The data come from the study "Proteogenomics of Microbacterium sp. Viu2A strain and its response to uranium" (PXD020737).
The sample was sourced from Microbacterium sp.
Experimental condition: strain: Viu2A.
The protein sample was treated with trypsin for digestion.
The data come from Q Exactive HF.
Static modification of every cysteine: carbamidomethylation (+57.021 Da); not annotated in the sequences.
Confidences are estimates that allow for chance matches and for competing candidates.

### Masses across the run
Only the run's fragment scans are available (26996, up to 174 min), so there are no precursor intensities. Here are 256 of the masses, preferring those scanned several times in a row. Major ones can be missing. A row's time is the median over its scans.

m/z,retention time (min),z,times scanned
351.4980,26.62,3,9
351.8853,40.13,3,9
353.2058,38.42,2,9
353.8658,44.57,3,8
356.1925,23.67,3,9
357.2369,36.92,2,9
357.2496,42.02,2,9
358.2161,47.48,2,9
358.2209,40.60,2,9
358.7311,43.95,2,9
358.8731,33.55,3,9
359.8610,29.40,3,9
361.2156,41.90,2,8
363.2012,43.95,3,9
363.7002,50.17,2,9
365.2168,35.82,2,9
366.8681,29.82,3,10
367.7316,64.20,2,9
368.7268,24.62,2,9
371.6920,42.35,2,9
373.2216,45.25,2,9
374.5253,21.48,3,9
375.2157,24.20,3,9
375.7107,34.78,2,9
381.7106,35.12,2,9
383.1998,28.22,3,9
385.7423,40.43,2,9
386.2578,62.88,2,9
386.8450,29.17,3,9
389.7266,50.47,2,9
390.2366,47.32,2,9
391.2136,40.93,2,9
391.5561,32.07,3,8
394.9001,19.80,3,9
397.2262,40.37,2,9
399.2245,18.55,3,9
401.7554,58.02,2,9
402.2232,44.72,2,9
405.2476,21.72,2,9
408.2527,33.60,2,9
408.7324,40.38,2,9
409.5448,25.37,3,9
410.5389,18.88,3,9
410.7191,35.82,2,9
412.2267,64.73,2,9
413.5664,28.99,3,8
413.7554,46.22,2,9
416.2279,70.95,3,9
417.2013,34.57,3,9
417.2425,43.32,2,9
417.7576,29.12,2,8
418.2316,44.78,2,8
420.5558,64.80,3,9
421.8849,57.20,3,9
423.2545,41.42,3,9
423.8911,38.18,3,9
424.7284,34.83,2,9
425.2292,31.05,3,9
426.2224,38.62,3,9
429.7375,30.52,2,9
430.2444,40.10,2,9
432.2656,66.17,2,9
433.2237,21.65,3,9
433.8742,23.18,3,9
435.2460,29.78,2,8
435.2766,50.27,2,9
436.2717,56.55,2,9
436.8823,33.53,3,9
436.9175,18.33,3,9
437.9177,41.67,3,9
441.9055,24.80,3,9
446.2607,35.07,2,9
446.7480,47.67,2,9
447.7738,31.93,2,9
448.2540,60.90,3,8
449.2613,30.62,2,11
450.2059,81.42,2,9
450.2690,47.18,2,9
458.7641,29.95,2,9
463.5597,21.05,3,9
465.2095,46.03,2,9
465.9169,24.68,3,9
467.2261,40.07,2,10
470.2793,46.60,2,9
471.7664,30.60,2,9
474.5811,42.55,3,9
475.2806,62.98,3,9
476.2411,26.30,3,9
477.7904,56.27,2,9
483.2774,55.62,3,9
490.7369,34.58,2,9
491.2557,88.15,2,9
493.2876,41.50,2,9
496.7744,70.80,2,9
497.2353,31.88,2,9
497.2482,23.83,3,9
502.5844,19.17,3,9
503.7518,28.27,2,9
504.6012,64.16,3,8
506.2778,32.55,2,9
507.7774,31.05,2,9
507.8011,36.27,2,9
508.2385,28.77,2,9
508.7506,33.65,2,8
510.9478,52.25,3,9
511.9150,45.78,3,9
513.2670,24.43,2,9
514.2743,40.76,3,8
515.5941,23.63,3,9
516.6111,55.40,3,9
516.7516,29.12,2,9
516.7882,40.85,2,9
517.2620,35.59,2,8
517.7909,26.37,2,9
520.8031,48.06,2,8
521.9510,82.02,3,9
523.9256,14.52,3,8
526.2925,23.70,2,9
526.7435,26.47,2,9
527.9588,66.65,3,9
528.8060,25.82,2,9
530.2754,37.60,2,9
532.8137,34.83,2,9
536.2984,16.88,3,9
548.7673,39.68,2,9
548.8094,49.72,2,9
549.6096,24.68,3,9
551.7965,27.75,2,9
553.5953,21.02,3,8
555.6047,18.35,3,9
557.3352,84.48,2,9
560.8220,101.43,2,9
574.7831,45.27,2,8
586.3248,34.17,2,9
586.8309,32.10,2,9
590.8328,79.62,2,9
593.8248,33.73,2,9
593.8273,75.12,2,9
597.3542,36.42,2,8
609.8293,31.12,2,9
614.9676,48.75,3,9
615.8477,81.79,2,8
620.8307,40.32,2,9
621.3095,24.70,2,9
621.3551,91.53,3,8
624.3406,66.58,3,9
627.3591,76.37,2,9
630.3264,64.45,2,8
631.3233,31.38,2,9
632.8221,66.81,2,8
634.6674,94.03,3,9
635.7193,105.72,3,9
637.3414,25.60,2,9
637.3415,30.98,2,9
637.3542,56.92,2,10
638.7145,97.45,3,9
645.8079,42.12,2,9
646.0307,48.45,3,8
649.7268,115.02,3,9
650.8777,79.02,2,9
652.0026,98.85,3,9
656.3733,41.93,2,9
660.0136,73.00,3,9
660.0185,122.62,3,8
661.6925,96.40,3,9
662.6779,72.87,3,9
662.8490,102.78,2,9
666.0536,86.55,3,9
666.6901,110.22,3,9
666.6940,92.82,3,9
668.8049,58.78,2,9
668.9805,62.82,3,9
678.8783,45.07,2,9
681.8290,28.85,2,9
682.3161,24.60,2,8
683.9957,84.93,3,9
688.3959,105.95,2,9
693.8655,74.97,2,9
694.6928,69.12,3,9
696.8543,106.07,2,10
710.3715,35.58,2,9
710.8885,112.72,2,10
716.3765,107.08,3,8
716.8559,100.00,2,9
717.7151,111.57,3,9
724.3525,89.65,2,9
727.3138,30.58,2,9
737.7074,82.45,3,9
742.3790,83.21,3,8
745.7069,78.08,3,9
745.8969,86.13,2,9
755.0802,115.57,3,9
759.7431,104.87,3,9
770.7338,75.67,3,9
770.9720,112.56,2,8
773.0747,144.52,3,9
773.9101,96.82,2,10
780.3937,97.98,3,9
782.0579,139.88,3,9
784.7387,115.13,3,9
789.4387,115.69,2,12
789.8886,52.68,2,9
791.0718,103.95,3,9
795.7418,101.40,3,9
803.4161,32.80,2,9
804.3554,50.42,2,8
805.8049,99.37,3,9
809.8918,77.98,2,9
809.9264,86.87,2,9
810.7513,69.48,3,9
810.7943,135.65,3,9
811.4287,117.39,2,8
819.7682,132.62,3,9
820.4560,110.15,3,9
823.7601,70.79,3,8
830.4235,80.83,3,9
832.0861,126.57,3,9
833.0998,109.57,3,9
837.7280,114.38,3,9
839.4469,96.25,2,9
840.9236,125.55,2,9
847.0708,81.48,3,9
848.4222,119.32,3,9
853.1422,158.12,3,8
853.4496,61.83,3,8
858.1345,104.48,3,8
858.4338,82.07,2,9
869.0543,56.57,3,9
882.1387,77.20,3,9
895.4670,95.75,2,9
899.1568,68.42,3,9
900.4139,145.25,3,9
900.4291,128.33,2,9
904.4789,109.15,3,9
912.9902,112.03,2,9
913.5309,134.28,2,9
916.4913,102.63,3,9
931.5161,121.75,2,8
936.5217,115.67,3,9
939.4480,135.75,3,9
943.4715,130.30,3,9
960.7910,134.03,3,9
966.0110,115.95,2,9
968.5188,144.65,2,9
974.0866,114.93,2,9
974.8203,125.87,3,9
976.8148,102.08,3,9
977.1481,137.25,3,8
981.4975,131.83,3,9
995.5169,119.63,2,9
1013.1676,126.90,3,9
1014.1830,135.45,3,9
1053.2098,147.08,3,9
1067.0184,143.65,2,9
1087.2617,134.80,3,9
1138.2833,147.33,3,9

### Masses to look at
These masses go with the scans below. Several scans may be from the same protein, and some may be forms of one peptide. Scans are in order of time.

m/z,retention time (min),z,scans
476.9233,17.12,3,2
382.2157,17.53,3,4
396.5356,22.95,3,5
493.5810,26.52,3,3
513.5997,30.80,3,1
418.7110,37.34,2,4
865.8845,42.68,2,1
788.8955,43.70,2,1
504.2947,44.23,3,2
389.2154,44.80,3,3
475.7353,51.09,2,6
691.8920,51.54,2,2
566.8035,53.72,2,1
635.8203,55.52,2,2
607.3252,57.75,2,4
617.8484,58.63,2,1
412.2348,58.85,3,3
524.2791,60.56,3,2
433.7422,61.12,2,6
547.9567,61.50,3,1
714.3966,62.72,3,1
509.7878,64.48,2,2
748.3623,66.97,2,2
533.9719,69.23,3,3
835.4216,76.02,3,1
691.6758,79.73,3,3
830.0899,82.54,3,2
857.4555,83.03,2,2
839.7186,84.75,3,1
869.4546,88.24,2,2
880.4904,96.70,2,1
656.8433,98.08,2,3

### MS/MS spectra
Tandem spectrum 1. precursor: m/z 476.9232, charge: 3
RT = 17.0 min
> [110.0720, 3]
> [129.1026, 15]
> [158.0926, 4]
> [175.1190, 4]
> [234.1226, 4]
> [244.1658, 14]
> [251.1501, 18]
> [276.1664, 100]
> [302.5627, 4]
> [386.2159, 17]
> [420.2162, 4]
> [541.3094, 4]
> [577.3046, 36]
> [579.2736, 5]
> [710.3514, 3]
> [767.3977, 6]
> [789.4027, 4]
Peptide candidates:
1. TERPRPLTSDTR, probability 90%
Protein: DEAD/DEAH box helicase (F6W70_11925, A0AAD3X2T5, Microbacterium maritypicum)
Peak assignments: 158.0926 y1-NH3, 175.1190 y1, 276.1664 y2, 577.3046 b10 2+, 579.2736 y5, 789.4027 y7

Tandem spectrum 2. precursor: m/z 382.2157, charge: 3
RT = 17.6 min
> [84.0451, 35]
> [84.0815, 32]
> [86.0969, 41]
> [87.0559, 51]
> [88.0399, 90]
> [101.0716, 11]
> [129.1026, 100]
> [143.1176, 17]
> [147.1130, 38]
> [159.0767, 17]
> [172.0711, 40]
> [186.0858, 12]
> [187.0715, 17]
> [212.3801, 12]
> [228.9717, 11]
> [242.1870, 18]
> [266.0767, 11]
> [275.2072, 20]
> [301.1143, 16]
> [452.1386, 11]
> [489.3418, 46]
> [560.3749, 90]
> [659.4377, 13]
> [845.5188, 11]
Peptide candidates:
1. NGQDAVATLKK, probability 99%
Protein: 30S ribosomal protein S7 (rpsG, A0ACD4B4C4, Microbacterium maritypicum)
Peak assignments: 84.0451 immonium Q-NH3, 84.0815 immonium K-NH3, 86.0969 immonium L/I, 87.0559 a1, 88.0399 immonium D, 101.0716 immonium Q, 129.1026 y1-H2O, 147.1130 y1, 159.0767 int DA-CO, 172.0711 b2, 186.0858 int GQ, 187.0715 int DA, 242.1870 int LK, 275.2072 y2, 301.1143 int GQD, 489.3418 y4, 560.3749 y5, 659.4377 y6, 845.5188 y8

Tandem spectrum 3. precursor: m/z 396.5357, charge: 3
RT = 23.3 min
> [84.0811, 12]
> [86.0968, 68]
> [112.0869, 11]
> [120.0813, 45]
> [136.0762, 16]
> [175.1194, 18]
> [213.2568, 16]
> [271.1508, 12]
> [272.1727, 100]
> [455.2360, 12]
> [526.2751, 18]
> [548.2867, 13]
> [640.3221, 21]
Peptide candidates:
1. GGRPSANFEPR, probability 99%
Protein: DEAD/DEAH box helicase (F6W70_11925, A0AAD3X2T5, Microbacterium maritypicum)
Peak assignments: 112.0869 immonium R-NH3, 120.0813 immonium F, 175.1194 y1, 271.1508 b3, 272.1727 y2, 455.2360 b5, 526.2751 b6, 548.2867 y4, 640.3221 b7

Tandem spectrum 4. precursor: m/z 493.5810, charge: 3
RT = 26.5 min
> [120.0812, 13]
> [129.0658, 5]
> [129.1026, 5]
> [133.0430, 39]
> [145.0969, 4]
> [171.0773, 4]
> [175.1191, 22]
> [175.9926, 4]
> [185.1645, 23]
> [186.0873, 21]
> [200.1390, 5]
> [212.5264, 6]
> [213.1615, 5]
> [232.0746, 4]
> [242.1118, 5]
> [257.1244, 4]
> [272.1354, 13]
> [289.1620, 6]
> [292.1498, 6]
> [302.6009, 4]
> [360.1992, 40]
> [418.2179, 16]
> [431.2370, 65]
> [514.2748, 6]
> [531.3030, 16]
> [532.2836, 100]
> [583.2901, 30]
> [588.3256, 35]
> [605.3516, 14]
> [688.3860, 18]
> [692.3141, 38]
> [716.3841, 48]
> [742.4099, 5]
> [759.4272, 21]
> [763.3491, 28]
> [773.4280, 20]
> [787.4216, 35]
Peptide candidates:
1. FRNIGQACTAANR, probability 99%
Protein: NAD-dependent succinate-semialdehyde dehydrogenase (NMQ05_14295, A0ACD4B3R4, Microbacterium maritypicum)
Peak assignments: 120.0812 immonium F, 133.0430 immonium C(cam), 175.1191 y1, 186.0873 int GQ, 232.0746 int AC, 257.1244 int GQA, 272.1354 y2-NH3, 289.1620 y2, 360.1992 y3, 418.2179 b3, 431.2370 y4, 514.2748 b4-NH3, 531.3030 b4, 532.2836 y5, 588.3256 b5, 688.3860 a6, 692.3141 y6, 716.3841 b6, 759.4272 a7, 763.3491 y7, 787.4216 b7

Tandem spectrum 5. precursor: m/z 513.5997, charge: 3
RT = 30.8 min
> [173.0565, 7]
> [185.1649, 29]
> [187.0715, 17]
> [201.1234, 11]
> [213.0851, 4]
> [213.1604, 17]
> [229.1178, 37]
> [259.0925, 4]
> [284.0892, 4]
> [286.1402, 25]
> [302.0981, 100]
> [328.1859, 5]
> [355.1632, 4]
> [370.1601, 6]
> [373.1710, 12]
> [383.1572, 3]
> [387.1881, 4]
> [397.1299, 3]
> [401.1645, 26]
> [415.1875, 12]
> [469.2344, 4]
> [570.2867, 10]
Peptide candidates:
1. DIADRIAAAWGSHR, probability 60%
2. anything else, probability 40%
Protein: Uncharacterized protein (DC432_15215, A0A2T7VYL4, Microbacterium testaceum), if the peptide is right
Peak assignments: 201.1234 a2, 229.1178 b2, 286.1402 b5 2+, 387.1881 a4, 415.1875 b4

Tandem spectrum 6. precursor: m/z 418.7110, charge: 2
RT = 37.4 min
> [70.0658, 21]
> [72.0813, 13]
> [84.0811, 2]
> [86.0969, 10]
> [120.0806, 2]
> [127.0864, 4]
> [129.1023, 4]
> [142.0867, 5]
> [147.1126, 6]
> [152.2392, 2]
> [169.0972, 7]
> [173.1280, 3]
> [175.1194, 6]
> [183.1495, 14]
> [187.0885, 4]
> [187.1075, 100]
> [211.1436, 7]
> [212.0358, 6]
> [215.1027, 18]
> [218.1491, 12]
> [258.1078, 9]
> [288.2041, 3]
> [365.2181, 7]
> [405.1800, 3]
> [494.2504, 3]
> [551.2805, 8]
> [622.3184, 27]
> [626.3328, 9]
Peptide candidates:
1. DVAGEFAK, probability 99%
Protein: NAD-dependent succinate-semialdehyde dehydrogenase (NMQ05_14295, A0ACD4B3R4, Microbacterium maritypicum)
Peak assignments: 72.0813 immonium V, 84.0811 immonium K-NH3, 120.0806 immonium F, 129.1023 y1-H2O, 147.1126 y1, 187.1075 a2, 215.1027 b2, 218.1491 y2, 258.1078 int AGE, 365.2181 y3, 551.2805 y5, 622.3184 y6

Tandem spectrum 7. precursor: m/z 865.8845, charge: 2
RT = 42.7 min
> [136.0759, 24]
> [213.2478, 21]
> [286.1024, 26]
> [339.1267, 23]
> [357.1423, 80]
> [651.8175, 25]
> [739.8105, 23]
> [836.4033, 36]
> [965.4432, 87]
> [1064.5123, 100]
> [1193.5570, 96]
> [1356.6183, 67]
Peptide candidates:
1. ESSAYEVEEDGSTVTK, probability 90%
Protein: DNA gyrase subunit B (gyrB, A0A4Y4B511, Microbacterium maritypicum)
Peak assignments: 136.0759 immonium Y, 286.1024 b3-H2O, 357.1423 b4-H2O, 836.4033 y8, 965.4432 y9, 1064.5123 y10, 1193.5570 y11, 1356.6183 y12

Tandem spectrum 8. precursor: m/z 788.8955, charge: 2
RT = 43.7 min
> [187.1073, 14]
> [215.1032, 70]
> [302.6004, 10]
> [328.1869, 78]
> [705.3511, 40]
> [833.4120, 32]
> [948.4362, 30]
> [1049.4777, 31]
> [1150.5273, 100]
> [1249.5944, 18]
Peptide candidates:
1. DVLVTTDQPTTSGSR, probability 99%
Protein: Glutamyl-tRNA(Gln) amidotransferase subunit A (gatA, A0AAD3X4W2, Microbacterium maritypicum)
Peak assignments: 187.1073 a2, 215.1032 b2, 328.1869 b3, 705.3511 y7, 833.4120 y8, 948.4362 y9, 1049.4777 y10, 1150.5273 y11, 1249.5944 y12

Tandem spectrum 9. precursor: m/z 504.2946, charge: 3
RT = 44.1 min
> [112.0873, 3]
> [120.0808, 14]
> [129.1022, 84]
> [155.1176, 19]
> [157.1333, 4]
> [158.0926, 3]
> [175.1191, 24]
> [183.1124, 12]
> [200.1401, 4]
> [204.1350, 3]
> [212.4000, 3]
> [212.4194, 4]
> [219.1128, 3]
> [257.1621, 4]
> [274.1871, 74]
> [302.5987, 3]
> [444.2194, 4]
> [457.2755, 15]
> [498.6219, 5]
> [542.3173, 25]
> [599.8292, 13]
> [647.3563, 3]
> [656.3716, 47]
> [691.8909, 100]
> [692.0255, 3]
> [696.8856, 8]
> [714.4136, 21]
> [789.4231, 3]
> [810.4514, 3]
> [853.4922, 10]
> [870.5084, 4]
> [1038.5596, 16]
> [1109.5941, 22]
Peptide candidates:
1. KALDNVRPTLEVR, probability 99%
Protein: 30S ribosomal protein S7 (rpsG, A0ACD4B4C4, Microbacterium maritypicum)
Peak assignments: 112.0873 immonium R-NH3, 158.0926 y1-NH3, 175.1191 y1, 183.1124 b2-NH3, 200.1401 b2, 257.1621 y2-NH3, 274.1871 y2, 498.6219 prec-NH3 3+, 542.3173 y9 2+, 599.8292 y10 2+, 656.3716 y11 2+, 691.8909 y12 2+, 714.4136 y6, 853.4922 y7-NH3, 870.5084 y7

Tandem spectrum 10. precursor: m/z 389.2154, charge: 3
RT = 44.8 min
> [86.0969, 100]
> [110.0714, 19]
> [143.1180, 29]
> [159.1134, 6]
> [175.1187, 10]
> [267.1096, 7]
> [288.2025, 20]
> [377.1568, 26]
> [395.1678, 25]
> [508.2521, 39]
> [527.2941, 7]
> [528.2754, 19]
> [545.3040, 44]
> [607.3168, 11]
Peptide candidates:
1. HEQLIQEIR, probability 99%
Protein: Class II fructose-bisphosphatase (glpX, A0ACD4B3B9, Microbacterium maritypicum)
Peak assignments: 86.0969 immonium L/I, 110.0714 immonium H, 175.1187 y1, 267.1096 b2, 288.2025 y2, 377.1568 b3-H2O, 395.1678 b3, 508.2521 b4, 527.2941 y4-H2O, 528.2754 y4-NH3, 545.3040 y4

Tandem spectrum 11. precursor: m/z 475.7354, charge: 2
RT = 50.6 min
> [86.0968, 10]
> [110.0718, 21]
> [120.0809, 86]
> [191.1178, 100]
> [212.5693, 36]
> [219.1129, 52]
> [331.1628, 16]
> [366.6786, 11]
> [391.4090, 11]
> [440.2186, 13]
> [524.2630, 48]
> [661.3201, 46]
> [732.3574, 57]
Peptide candidates:
1. AFAHYRW, probability 99%
Protein: 30S ribosomal protein S7 (rpsG, A0ACD4B4C4, Microbacterium maritypicum)
Peak assignments: 110.0718 immonium H, 120.0809 immonium F, 191.1178 a2, 219.1129 b2, 331.1628 y4 2+, 366.6786 y5 2+, 440.2186 y6 2+, 524.2630 y3, 661.3201 y4, 732.3574 y5

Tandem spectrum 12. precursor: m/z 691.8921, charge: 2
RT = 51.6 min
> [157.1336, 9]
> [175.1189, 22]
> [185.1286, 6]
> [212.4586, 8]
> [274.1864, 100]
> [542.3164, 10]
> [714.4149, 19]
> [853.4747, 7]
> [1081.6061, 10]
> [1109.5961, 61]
Compared with scan 9, this peptide measures about 128.09 Da lighter. Recurring here: scan 9's y1, y2, y6 and y9 2+.
Peptide candidates:
1. ALDNVRPTLEVR, probability 90%
Protein: 30S ribosomal protein S7 (rpsG, A0ACD4B4C4, Microbacterium maritypicum)
Peak assignments: 157.1336 a2, 175.1189 y1, 185.1286 b2, 274.1864 y2, 542.3164 y9 2+, 714.4149 y6, 1081.6061 a10, 1109.5961 b10

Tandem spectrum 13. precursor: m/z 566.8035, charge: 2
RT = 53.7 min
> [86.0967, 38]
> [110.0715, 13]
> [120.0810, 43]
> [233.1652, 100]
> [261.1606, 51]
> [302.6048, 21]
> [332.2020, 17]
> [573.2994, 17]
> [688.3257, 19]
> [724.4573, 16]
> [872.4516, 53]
Peptide candidates:
1. FIAIDGPAGSGK, probability 90%
Protein: Cytidylate kinase (cmk, A0A4Y4B8N2, Microbacterium maritypicum)
Peak assignments: 86.0967 immonium L/I, 120.0810 immonium F, 233.1652 a2, 261.1606 b2, 332.2020 b3, 573.2994 y7, 688.3257 y8, 872.4516 y10

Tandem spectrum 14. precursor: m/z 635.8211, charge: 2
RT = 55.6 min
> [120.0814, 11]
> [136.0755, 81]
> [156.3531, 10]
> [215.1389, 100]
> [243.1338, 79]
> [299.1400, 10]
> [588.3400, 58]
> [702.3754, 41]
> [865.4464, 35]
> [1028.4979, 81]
Peptide candidates:
1. LEYYNPASSVK, probability 90%
Protein: Cysteine synthase A (cysK, A0ACD4B229, Microbacterium maritypicum)
Peak assignments: 136.0755 immonium Y, 215.1389 a2, 243.1338 b2, 588.3400 y6, 702.3754 y7, 865.4464 y8, 1028.4979 y9

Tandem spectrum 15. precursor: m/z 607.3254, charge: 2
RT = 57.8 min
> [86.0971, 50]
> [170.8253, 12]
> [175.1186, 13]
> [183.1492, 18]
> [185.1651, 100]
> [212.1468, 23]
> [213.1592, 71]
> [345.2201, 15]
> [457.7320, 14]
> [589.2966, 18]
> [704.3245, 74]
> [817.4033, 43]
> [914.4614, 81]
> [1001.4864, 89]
Peptide candidates:
1. VLSPIDEDAVR, probability 99%
Protein: Hydantoinase/oxoprolinase family protein (NMQ05_01575, A0ACD4B727, Microbacterium maritypicum)
Peak assignments: 86.0971 immonium L/I, 175.1186 y1, 185.1651 a2, 213.1592 b2, 345.2201 y3, 457.7320 y8 2+, 589.2966 y5, 704.3245 y6, 817.4033 y7, 914.4614 y8, 1001.4864 y9

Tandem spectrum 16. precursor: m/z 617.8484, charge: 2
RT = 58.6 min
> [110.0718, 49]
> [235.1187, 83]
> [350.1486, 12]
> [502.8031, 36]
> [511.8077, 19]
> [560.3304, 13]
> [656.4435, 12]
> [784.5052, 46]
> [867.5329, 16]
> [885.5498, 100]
Peptide candidates:
1. DPHTQAILALR, probability 99%
Protein: DNA gyrase subunit B (gyrB, A0A4Y4B511, Microbacterium maritypicum)
Peak assignments: 110.0718 immonium H, 235.1187 int PH, 350.1486 b3, 502.8031 y9-H2O 2+, 511.8077 y9 2+, 560.3304 y10 2+, 656.4435 y6, 784.5052 y7, 867.5329 y8-H2O, 885.5498 y8

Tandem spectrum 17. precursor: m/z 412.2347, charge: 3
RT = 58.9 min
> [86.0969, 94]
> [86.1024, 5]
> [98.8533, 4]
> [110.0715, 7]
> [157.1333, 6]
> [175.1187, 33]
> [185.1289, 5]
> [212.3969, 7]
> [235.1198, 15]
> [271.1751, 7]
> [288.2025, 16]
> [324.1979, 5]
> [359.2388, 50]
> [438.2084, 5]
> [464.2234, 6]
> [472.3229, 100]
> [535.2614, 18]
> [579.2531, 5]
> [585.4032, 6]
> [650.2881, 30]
Peptide candidates:
1. DPHTQAILALR, probability 99%
Protein: DNA gyrase subunit B (gyrB, A0A4Y4B511, Microbacterium maritypicum)
Peak assignments: 86.0969 immonium L/I, 110.0715 immonium H, 157.1333 int AI-CO, 175.1187 y1, 185.1289 int AI, 235.1198 int PH, 271.1751 y2-NH3, 288.2025 y2, 359.2388 y3, 438.2084 int HTQA, 464.2234 int PHTQ, 472.3229 y4, 535.2614 int PHTQA, 579.2531 b5, 585.4032 y5, 650.2881 b6

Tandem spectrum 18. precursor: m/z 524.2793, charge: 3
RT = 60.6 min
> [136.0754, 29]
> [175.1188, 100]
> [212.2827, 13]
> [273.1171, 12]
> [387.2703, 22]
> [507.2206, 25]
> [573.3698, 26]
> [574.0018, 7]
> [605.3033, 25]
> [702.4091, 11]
Peptide candidates:
1. ERGYVYTESVVLR, probability 90%
Protein: Class II fructose-bisphosphatase (glpX, A0ACD4B3B9, Microbacterium maritypicum)
Peak assignments: 136.0754 immonium Y, 175.1188 y1, 387.2703 y3, 573.3698 y5, 605.3033 b5, 702.4091 y6

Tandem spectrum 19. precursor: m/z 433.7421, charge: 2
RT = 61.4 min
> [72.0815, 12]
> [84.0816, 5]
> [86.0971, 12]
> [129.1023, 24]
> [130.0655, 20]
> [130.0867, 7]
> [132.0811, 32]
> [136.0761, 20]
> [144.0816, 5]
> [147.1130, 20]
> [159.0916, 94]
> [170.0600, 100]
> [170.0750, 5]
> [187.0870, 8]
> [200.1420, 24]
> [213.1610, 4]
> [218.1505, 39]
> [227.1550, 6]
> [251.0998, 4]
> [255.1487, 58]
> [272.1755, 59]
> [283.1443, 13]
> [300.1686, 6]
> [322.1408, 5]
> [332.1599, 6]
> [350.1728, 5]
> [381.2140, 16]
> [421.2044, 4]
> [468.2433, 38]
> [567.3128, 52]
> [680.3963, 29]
Peptide candidates:
1. WLVSYAK, probability 99%
Protein: 30S ribosomal protein S7 (rpsG, A0ACD4B4C4, Microbacterium maritypicum)
Peak assignments: 72.0815 immonium V, 84.0816 immonium K-NH3, 86.0971 immonium L/I, 129.1023 y1-H2O, 130.0867 y1-NH3, 136.0761 immonium Y, 147.1130 y1, 159.0916 immonium W, 213.1610 int LV, 218.1505 y2, 251.0998 int SY, 272.1755 a2, 300.1686 b2, 322.1408 int SYA, 332.1599 int VSY-H2O, 350.1728 int VSY, 381.2140 y3, 421.2044 int VSYA, 468.2433 y4, 567.3128 y5, 680.3963 y6

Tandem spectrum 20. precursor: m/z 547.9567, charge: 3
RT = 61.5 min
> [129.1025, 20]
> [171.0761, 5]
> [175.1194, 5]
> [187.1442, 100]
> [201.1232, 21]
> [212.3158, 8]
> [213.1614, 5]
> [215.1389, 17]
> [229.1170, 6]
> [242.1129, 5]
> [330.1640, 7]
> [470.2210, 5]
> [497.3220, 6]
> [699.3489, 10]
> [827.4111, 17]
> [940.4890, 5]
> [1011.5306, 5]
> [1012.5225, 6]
Peptide candidates:
1. TIDISTALQTTHNAR, probability 99%
Protein: Tyrosine-protein phosphatase (F6W70_02780, A0AAD3ZYV8, Microbacterium maritypicum)
Peak assignments: 175.1194 y1, 187.1442 a2, 201.1232 int IS, 215.1389 b2, 229.1170 int ID, 330.1640 b3, 699.3489 y6, 827.4111 y7, 940.4890 y8, 1011.5306 y9

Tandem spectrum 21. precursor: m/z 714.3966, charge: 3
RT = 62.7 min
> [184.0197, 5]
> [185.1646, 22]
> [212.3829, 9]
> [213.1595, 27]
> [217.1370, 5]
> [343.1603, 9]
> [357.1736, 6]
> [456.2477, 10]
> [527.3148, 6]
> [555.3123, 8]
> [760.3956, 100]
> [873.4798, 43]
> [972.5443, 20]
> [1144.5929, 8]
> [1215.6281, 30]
Peptide candidates:
1. VLDGAADAIKKIVPEEHHAK, probability 60%
2. anything else, probability 40%
Protein: Antitoxin (MTE01_00060, A0A4Y3QFV4, Microbacterium testaceum), if the peptide is right
Peak assignments: 185.1646 a2, 213.1595 b2, 456.2477 b5
Further peaks fit a co-eluting peptide: VLAGDVLPSGGSVTR, 2+, precursor 714.40. Ions: 555.3123 b6, 760.3956 y8, 873.4798 y9, 972.5443 y10, 1144.5929 y12, 1215.6281 y13

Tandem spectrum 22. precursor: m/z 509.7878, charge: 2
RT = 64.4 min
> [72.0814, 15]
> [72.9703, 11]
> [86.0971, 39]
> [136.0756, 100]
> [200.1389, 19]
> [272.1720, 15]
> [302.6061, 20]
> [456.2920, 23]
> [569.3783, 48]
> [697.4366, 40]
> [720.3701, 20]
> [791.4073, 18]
Peptide candidates:
1. TGYQLALPR, probability 99%
Protein: 1,4-alpha-glucan branching protein GlgB (glgB, A0ACD4B1G8, Microbacterium maritypicum)
Peak assignments: 86.0971 immonium L/I, 136.0756 immonium Y, 272.1720 y2, 456.2920 y4, 569.3783 y5, 697.4366 y6

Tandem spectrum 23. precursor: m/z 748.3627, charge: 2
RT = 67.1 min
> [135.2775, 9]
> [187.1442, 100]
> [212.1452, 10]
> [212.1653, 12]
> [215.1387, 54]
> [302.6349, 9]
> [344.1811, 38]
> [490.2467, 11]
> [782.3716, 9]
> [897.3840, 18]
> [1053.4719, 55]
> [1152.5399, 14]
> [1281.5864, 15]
Peptide candidates:
1. TLEVGVDYEVDEK, probability 99%
Protein: Protein translocase subunit SecA (secA, A0AAJ5V9M0, Microbacterium maritypicum)
Peak assignments: 187.1442 a2, 215.1387 b2, 344.1811 b3, 490.2467 y4, 897.3840 y7, 1053.4719 y9, 1152.5399 y10, 1281.5864 y11

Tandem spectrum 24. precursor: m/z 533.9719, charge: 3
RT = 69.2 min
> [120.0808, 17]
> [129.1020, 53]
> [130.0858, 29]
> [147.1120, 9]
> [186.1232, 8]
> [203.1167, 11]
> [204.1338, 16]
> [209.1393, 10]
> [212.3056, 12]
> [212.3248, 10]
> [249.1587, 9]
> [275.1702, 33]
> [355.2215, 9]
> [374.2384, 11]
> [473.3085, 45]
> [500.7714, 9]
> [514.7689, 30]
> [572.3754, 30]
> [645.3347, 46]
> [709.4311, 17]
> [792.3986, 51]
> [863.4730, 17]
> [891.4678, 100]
Peptide candidates:
1. YIRPDFVHVVVAGK, probability 99%
Protein: ABC transporter ATP-binding protein (sufC, A0A4Y4BCS2, Microbacterium maritypicum)
Peak assignments: 120.0808 immonium F, 129.1020 y1-H2O, 130.0858 y1-NH3, 147.1120 y1, 186.1232 y2-H2O, 204.1338 y2, 249.1587 a2, 275.1702 y3, 355.2215 y7 2+, 374.2384 y4, 473.3085 y5, 514.7689 b8 2+, 572.3754 y6, 645.3347 b5, 709.4311 y7, 792.3986 b6, 863.4730 a7, 891.4678 b7

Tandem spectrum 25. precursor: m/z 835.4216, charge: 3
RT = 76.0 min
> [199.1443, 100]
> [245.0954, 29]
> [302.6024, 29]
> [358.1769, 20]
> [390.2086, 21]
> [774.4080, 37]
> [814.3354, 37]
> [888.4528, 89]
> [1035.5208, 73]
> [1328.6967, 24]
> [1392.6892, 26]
Peptide candidates:
1. VVIGEGEKDNAPM(+15.99)LFNGEVVGTGR, probability 90%
Protein: Class II fructose-bisphosphatase (glpX, A0ACD4B3B9, Microbacterium maritypicum)
Peak assignments: 199.1443 b2, 245.0954 int PM(+15.99), 358.1769 int PM(+15.99)L, 390.2086 y4, 774.4080 y8, 888.4528 y9, 1035.5208 y10, 1328.6967 y13-CH4SO, 1392.6892 y13

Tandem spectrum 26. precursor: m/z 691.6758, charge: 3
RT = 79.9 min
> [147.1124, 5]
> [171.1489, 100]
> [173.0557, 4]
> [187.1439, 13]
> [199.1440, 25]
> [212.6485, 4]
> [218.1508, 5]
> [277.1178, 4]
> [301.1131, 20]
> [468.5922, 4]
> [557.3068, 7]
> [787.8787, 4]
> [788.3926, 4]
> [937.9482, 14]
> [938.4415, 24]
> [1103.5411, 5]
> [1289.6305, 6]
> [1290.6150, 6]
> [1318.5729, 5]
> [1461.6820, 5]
Peptide candidates:
1. VVGDQLGDWFERNPNQAK, probability 90%
Protein: DNA gyrase subunit B (gyrB, A0A4Y4B511, Microbacterium maritypicum)
Peak assignments: 147.1124 y1, 171.1489 a2, 173.0557 int GD, 199.1440 b2, 218.1508 y2, 277.1178 int FE, 301.1131 int GDQ, 557.3068 y5, 787.8787 y13 2+, 937.9482 y16 2+, 938.4415 y16 2+ iso1, 1103.5411 y9, 1289.6305 y10, 1461.6820 y12

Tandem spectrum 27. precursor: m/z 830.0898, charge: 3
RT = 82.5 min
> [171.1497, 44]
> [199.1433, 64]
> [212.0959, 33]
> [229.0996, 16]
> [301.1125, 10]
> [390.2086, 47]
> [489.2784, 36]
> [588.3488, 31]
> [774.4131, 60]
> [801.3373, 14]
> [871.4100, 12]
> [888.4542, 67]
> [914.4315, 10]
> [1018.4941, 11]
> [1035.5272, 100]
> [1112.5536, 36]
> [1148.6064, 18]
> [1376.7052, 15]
Compared with scan 25, this peptide measures about 16.00 Da lighter. Shared peaks include scan 25's b2, y4, y8, y9 and y10. Shifted by that mass: scan 25's y13 to 1376.7052.
Peptide candidates:
1. VVIGEGEKDNAPMLFNGEVVGTGR, probability 90%
Protein: Class II fructose-bisphosphatase (glpX, A0ACD4B3B9, Microbacterium maritypicum)
Peak assignments: 171.1497 a2, 199.1433 b2, 229.0996 int PM, 301.1125 int DNA, 390.2086 y4, 489.2784 y5, 588.3488 y6, 774.4131 y8, 871.4100 y9-NH3, 888.4542 y9, 1018.4941 y10-NH3, 1035.5272 y10, 1112.5536 b11, 1148.6064 y11, 1376.7052 y13

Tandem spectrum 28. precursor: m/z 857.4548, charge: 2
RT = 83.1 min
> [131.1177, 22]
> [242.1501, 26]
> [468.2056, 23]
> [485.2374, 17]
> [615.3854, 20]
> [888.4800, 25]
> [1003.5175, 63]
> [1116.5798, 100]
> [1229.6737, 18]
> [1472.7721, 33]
Peptide candidates:
1. LQNEILDASN(+0.98)GLGAAVK, probability 85%
2. anything else, probability 15%
Protein: 30S ribosomal protein S7 (rpsG, A0ACD4B4C4, Microbacterium maritypicum)
Peak assignments: 242.1501 b2, 468.2056 b4-NH3, 485.2374 b4, 615.3854 y7, 888.4800 y10, 1003.5175 y11, 1116.5798 y12, 1229.6737 y13, 1472.7721 y15

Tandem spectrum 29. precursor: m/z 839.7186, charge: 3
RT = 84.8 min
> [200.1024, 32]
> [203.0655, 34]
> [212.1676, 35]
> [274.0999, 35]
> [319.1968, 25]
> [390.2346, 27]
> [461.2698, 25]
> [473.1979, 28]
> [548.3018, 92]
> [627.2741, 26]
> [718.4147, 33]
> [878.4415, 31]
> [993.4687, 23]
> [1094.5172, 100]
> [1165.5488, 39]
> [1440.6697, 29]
Peptide candidates:
1. SDAQATAAFDVSSTATDCAVSAATAK, probability 99%
Protein: EfeM/EfeO family lipoprotein (NMQ05_10435, A0ACD4B1M9, Microbacterium maritypicum)
Peak assignments: 200.1024 int AQ, 203.0655 b2, 274.0999 b3, 319.1968 y3, 390.2346 y4, 461.2698 y5, 473.1979 b5, 548.3018 y6, 627.2741 b7-H2O, 718.4147 y8, 878.4415 y9, 993.4687 y10, 1094.5172 y11, 1165.5488 y12, 1440.6697 y15

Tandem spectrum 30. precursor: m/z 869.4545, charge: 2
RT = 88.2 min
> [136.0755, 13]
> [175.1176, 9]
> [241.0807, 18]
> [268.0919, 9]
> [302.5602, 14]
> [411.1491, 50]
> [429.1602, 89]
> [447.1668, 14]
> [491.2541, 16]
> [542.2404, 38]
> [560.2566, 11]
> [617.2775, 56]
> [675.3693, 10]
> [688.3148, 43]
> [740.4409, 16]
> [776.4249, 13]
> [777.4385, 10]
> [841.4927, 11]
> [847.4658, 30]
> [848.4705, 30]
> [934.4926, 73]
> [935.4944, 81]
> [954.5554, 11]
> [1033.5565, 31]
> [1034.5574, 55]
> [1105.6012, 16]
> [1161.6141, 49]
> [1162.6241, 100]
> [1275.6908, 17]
Peptide candidates: not identified

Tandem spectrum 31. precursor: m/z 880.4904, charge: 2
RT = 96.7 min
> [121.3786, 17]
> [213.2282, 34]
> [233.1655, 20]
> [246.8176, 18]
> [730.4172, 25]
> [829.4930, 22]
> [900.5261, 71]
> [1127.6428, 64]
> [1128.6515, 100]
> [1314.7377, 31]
Peptide candidates:
1. LFGESVNLAVNQTLVR, probability 90%
Protein: Protein-export membrane protein SecF (secF, A0AAD3ZZW4, Microbacterium maritypicum)
Peak assignments: 233.1655 a2, 730.4172 y6, 829.4930 y7, 900.5261 y8, 1127.6428 y10

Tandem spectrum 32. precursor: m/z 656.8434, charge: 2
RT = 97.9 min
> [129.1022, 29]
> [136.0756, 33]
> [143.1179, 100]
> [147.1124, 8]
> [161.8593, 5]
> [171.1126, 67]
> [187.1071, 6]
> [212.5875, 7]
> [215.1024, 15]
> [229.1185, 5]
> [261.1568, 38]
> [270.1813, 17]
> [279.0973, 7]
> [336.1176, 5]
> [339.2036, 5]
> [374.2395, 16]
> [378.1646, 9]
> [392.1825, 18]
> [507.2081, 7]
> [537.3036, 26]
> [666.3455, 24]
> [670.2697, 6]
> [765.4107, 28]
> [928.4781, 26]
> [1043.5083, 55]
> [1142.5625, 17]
Peptide candidates:
1. GLVDYVEYLNK, probability 99%
Protein: DNA gyrase subunit B (gyrB, A0A4Y4B511, Microbacterium maritypicum)
Peak assignments: 129.1022 y1-H2O, 136.0756 immonium Y, 143.1179 a2, 147.1124 y1, 171.1126 b2, 187.1071 int VD-CO, 215.1024 int VD, 229.1185 int VE, 261.1568 y2, 270.1813 b3, 279.0973 int DY, 374.2395 y3, 378.1646 int VDY, 392.1825 int YVE, 507.2081 int DYVE, 537.3036 y4, 666.3455 y5, 765.4107 y6, 928.4781 y7, 1043.5083 y8, 1142.5625 y9

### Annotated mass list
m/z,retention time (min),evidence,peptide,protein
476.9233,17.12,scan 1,TERPRPLTSDTR,DEAD/DEAH box helicase (A0AAD3X2T5)
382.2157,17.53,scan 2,NGQDAVATLKK,rpsG
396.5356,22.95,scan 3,GGRPSANFEPR,DEAD/DEAH box helicase (A0AAD3X2T5)
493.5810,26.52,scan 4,FRNIGQACTAANR,NAD-dependent succinate-semialdehyde dehydrogenase (A0ACD4B3R4)
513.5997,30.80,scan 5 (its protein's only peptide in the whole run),DIADRIAAAWGSHR (uncertain),"Uncharacterized protein (A0A2T7VYL4), if the peptide is right (rests on one peptide)"
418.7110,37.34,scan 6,DVAGEFAK,NAD-dependent succinate-semialdehyde dehydrogenase (A0ACD4B3R4)
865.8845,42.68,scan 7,ESSAYEVEEDGSTVTK,gyrB
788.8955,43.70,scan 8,DVLVTTDQPTTSGSR,gatA
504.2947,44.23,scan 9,KALDNVRPTLEVR,rpsG
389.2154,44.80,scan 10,HEQLIQEIR,glpX
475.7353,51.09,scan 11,AFAHYRW,rpsG
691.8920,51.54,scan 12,ALDNVRPTLEVR,rpsG
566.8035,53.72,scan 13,FIAIDGPAGSGK,cmk
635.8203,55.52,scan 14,LEYYNPASSVK,cysK
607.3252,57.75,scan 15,VLSPIDEDAVR,Hydantoinase/oxoprolinase family protein (A0ACD4B727)
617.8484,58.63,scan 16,DPHTQAILALR,gyrB
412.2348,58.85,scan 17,DPHTQAILALR,gyrB
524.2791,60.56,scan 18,ERGYVYTESVVLR,glpX
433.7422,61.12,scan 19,WLVSYAK,rpsG
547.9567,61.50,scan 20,TIDISTALQTTHNAR,Tyrosine-protein phosphatase (A0AAD3ZYV8)
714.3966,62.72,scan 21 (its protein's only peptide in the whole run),VLDGAADAIKKIVPEEHHAK (uncertain),"Antitoxin (A0A4Y3QFV4), if the peptide is right (rests on one peptide)"
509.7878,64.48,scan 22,TGYQLALPR,glgB
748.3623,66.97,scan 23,TLEVGVDYEVDEK,secA
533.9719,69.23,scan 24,YIRPDFVHVVVAGK,sufC
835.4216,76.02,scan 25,VVIGEGEKDNAPM(+15.99)LFNGEVVGTGR,glpX
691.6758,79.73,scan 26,VVGDQLGDWFERNPNQAK,gyrB
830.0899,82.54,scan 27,VVIGEGEKDNAPMLFNGEVVGTGR,glpX
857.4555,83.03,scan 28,LQNEILDASN(+0.98)GLGAAVK,rpsG
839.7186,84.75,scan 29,SDAQATAAFDVSSTATDCAVSAATAK,EfeM/EfeO family lipoprotein (A0ACD4B1M9)
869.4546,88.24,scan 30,unlabelled,-
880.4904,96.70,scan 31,LFGESVNLAVNQTLVR,secF
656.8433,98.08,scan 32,GLVDYVEYLNK,gyrB

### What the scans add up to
- Scans 1 and 3: 2 peptides of DEAD/DEAH box helicase (F6W70_11925, A0AAD3X2T5, Microbacterium maritypicum). These scans cover residues 9-19 and 302-313 of its 758 residues.
- Scans 2, 9, 11, 12, 19 and 28: 6 peptides of 30S ribosomal protein S7 (rpsG, A0ACD4B4C4, Microbacterium maritypicum). These scans cover residues 54-76, 103-109, 120-136 and 150-156 of its 156 residues.
- Scans 4 and 6: 2 peptides of NAD-dependent succinate-semialdehyde dehydrogenase (NMQ05_14295, A0ACD4B3R4, Microbacterium maritypicum). These scans cover residues 287-299 and 305-312 of its 488 residues.
- Scans 7, 16, 17, 26 and 32: 4 peptides of DNA gyrase subunit B (gyrB, A0A4Y4B511, Microbacterium maritypicum). These scans cover residues 240-255, 266-276, 401-418 and 486-496 of its 689 residues.
- Scans 10, 18, 25 and 27: 3 peptides of Class II fructose-bisphosphatase (glpX, A0ACD4B3B9, Microbacterium maritypicum). These scans cover residues 65-88, 180-188 and 297-309 of its 328 residues.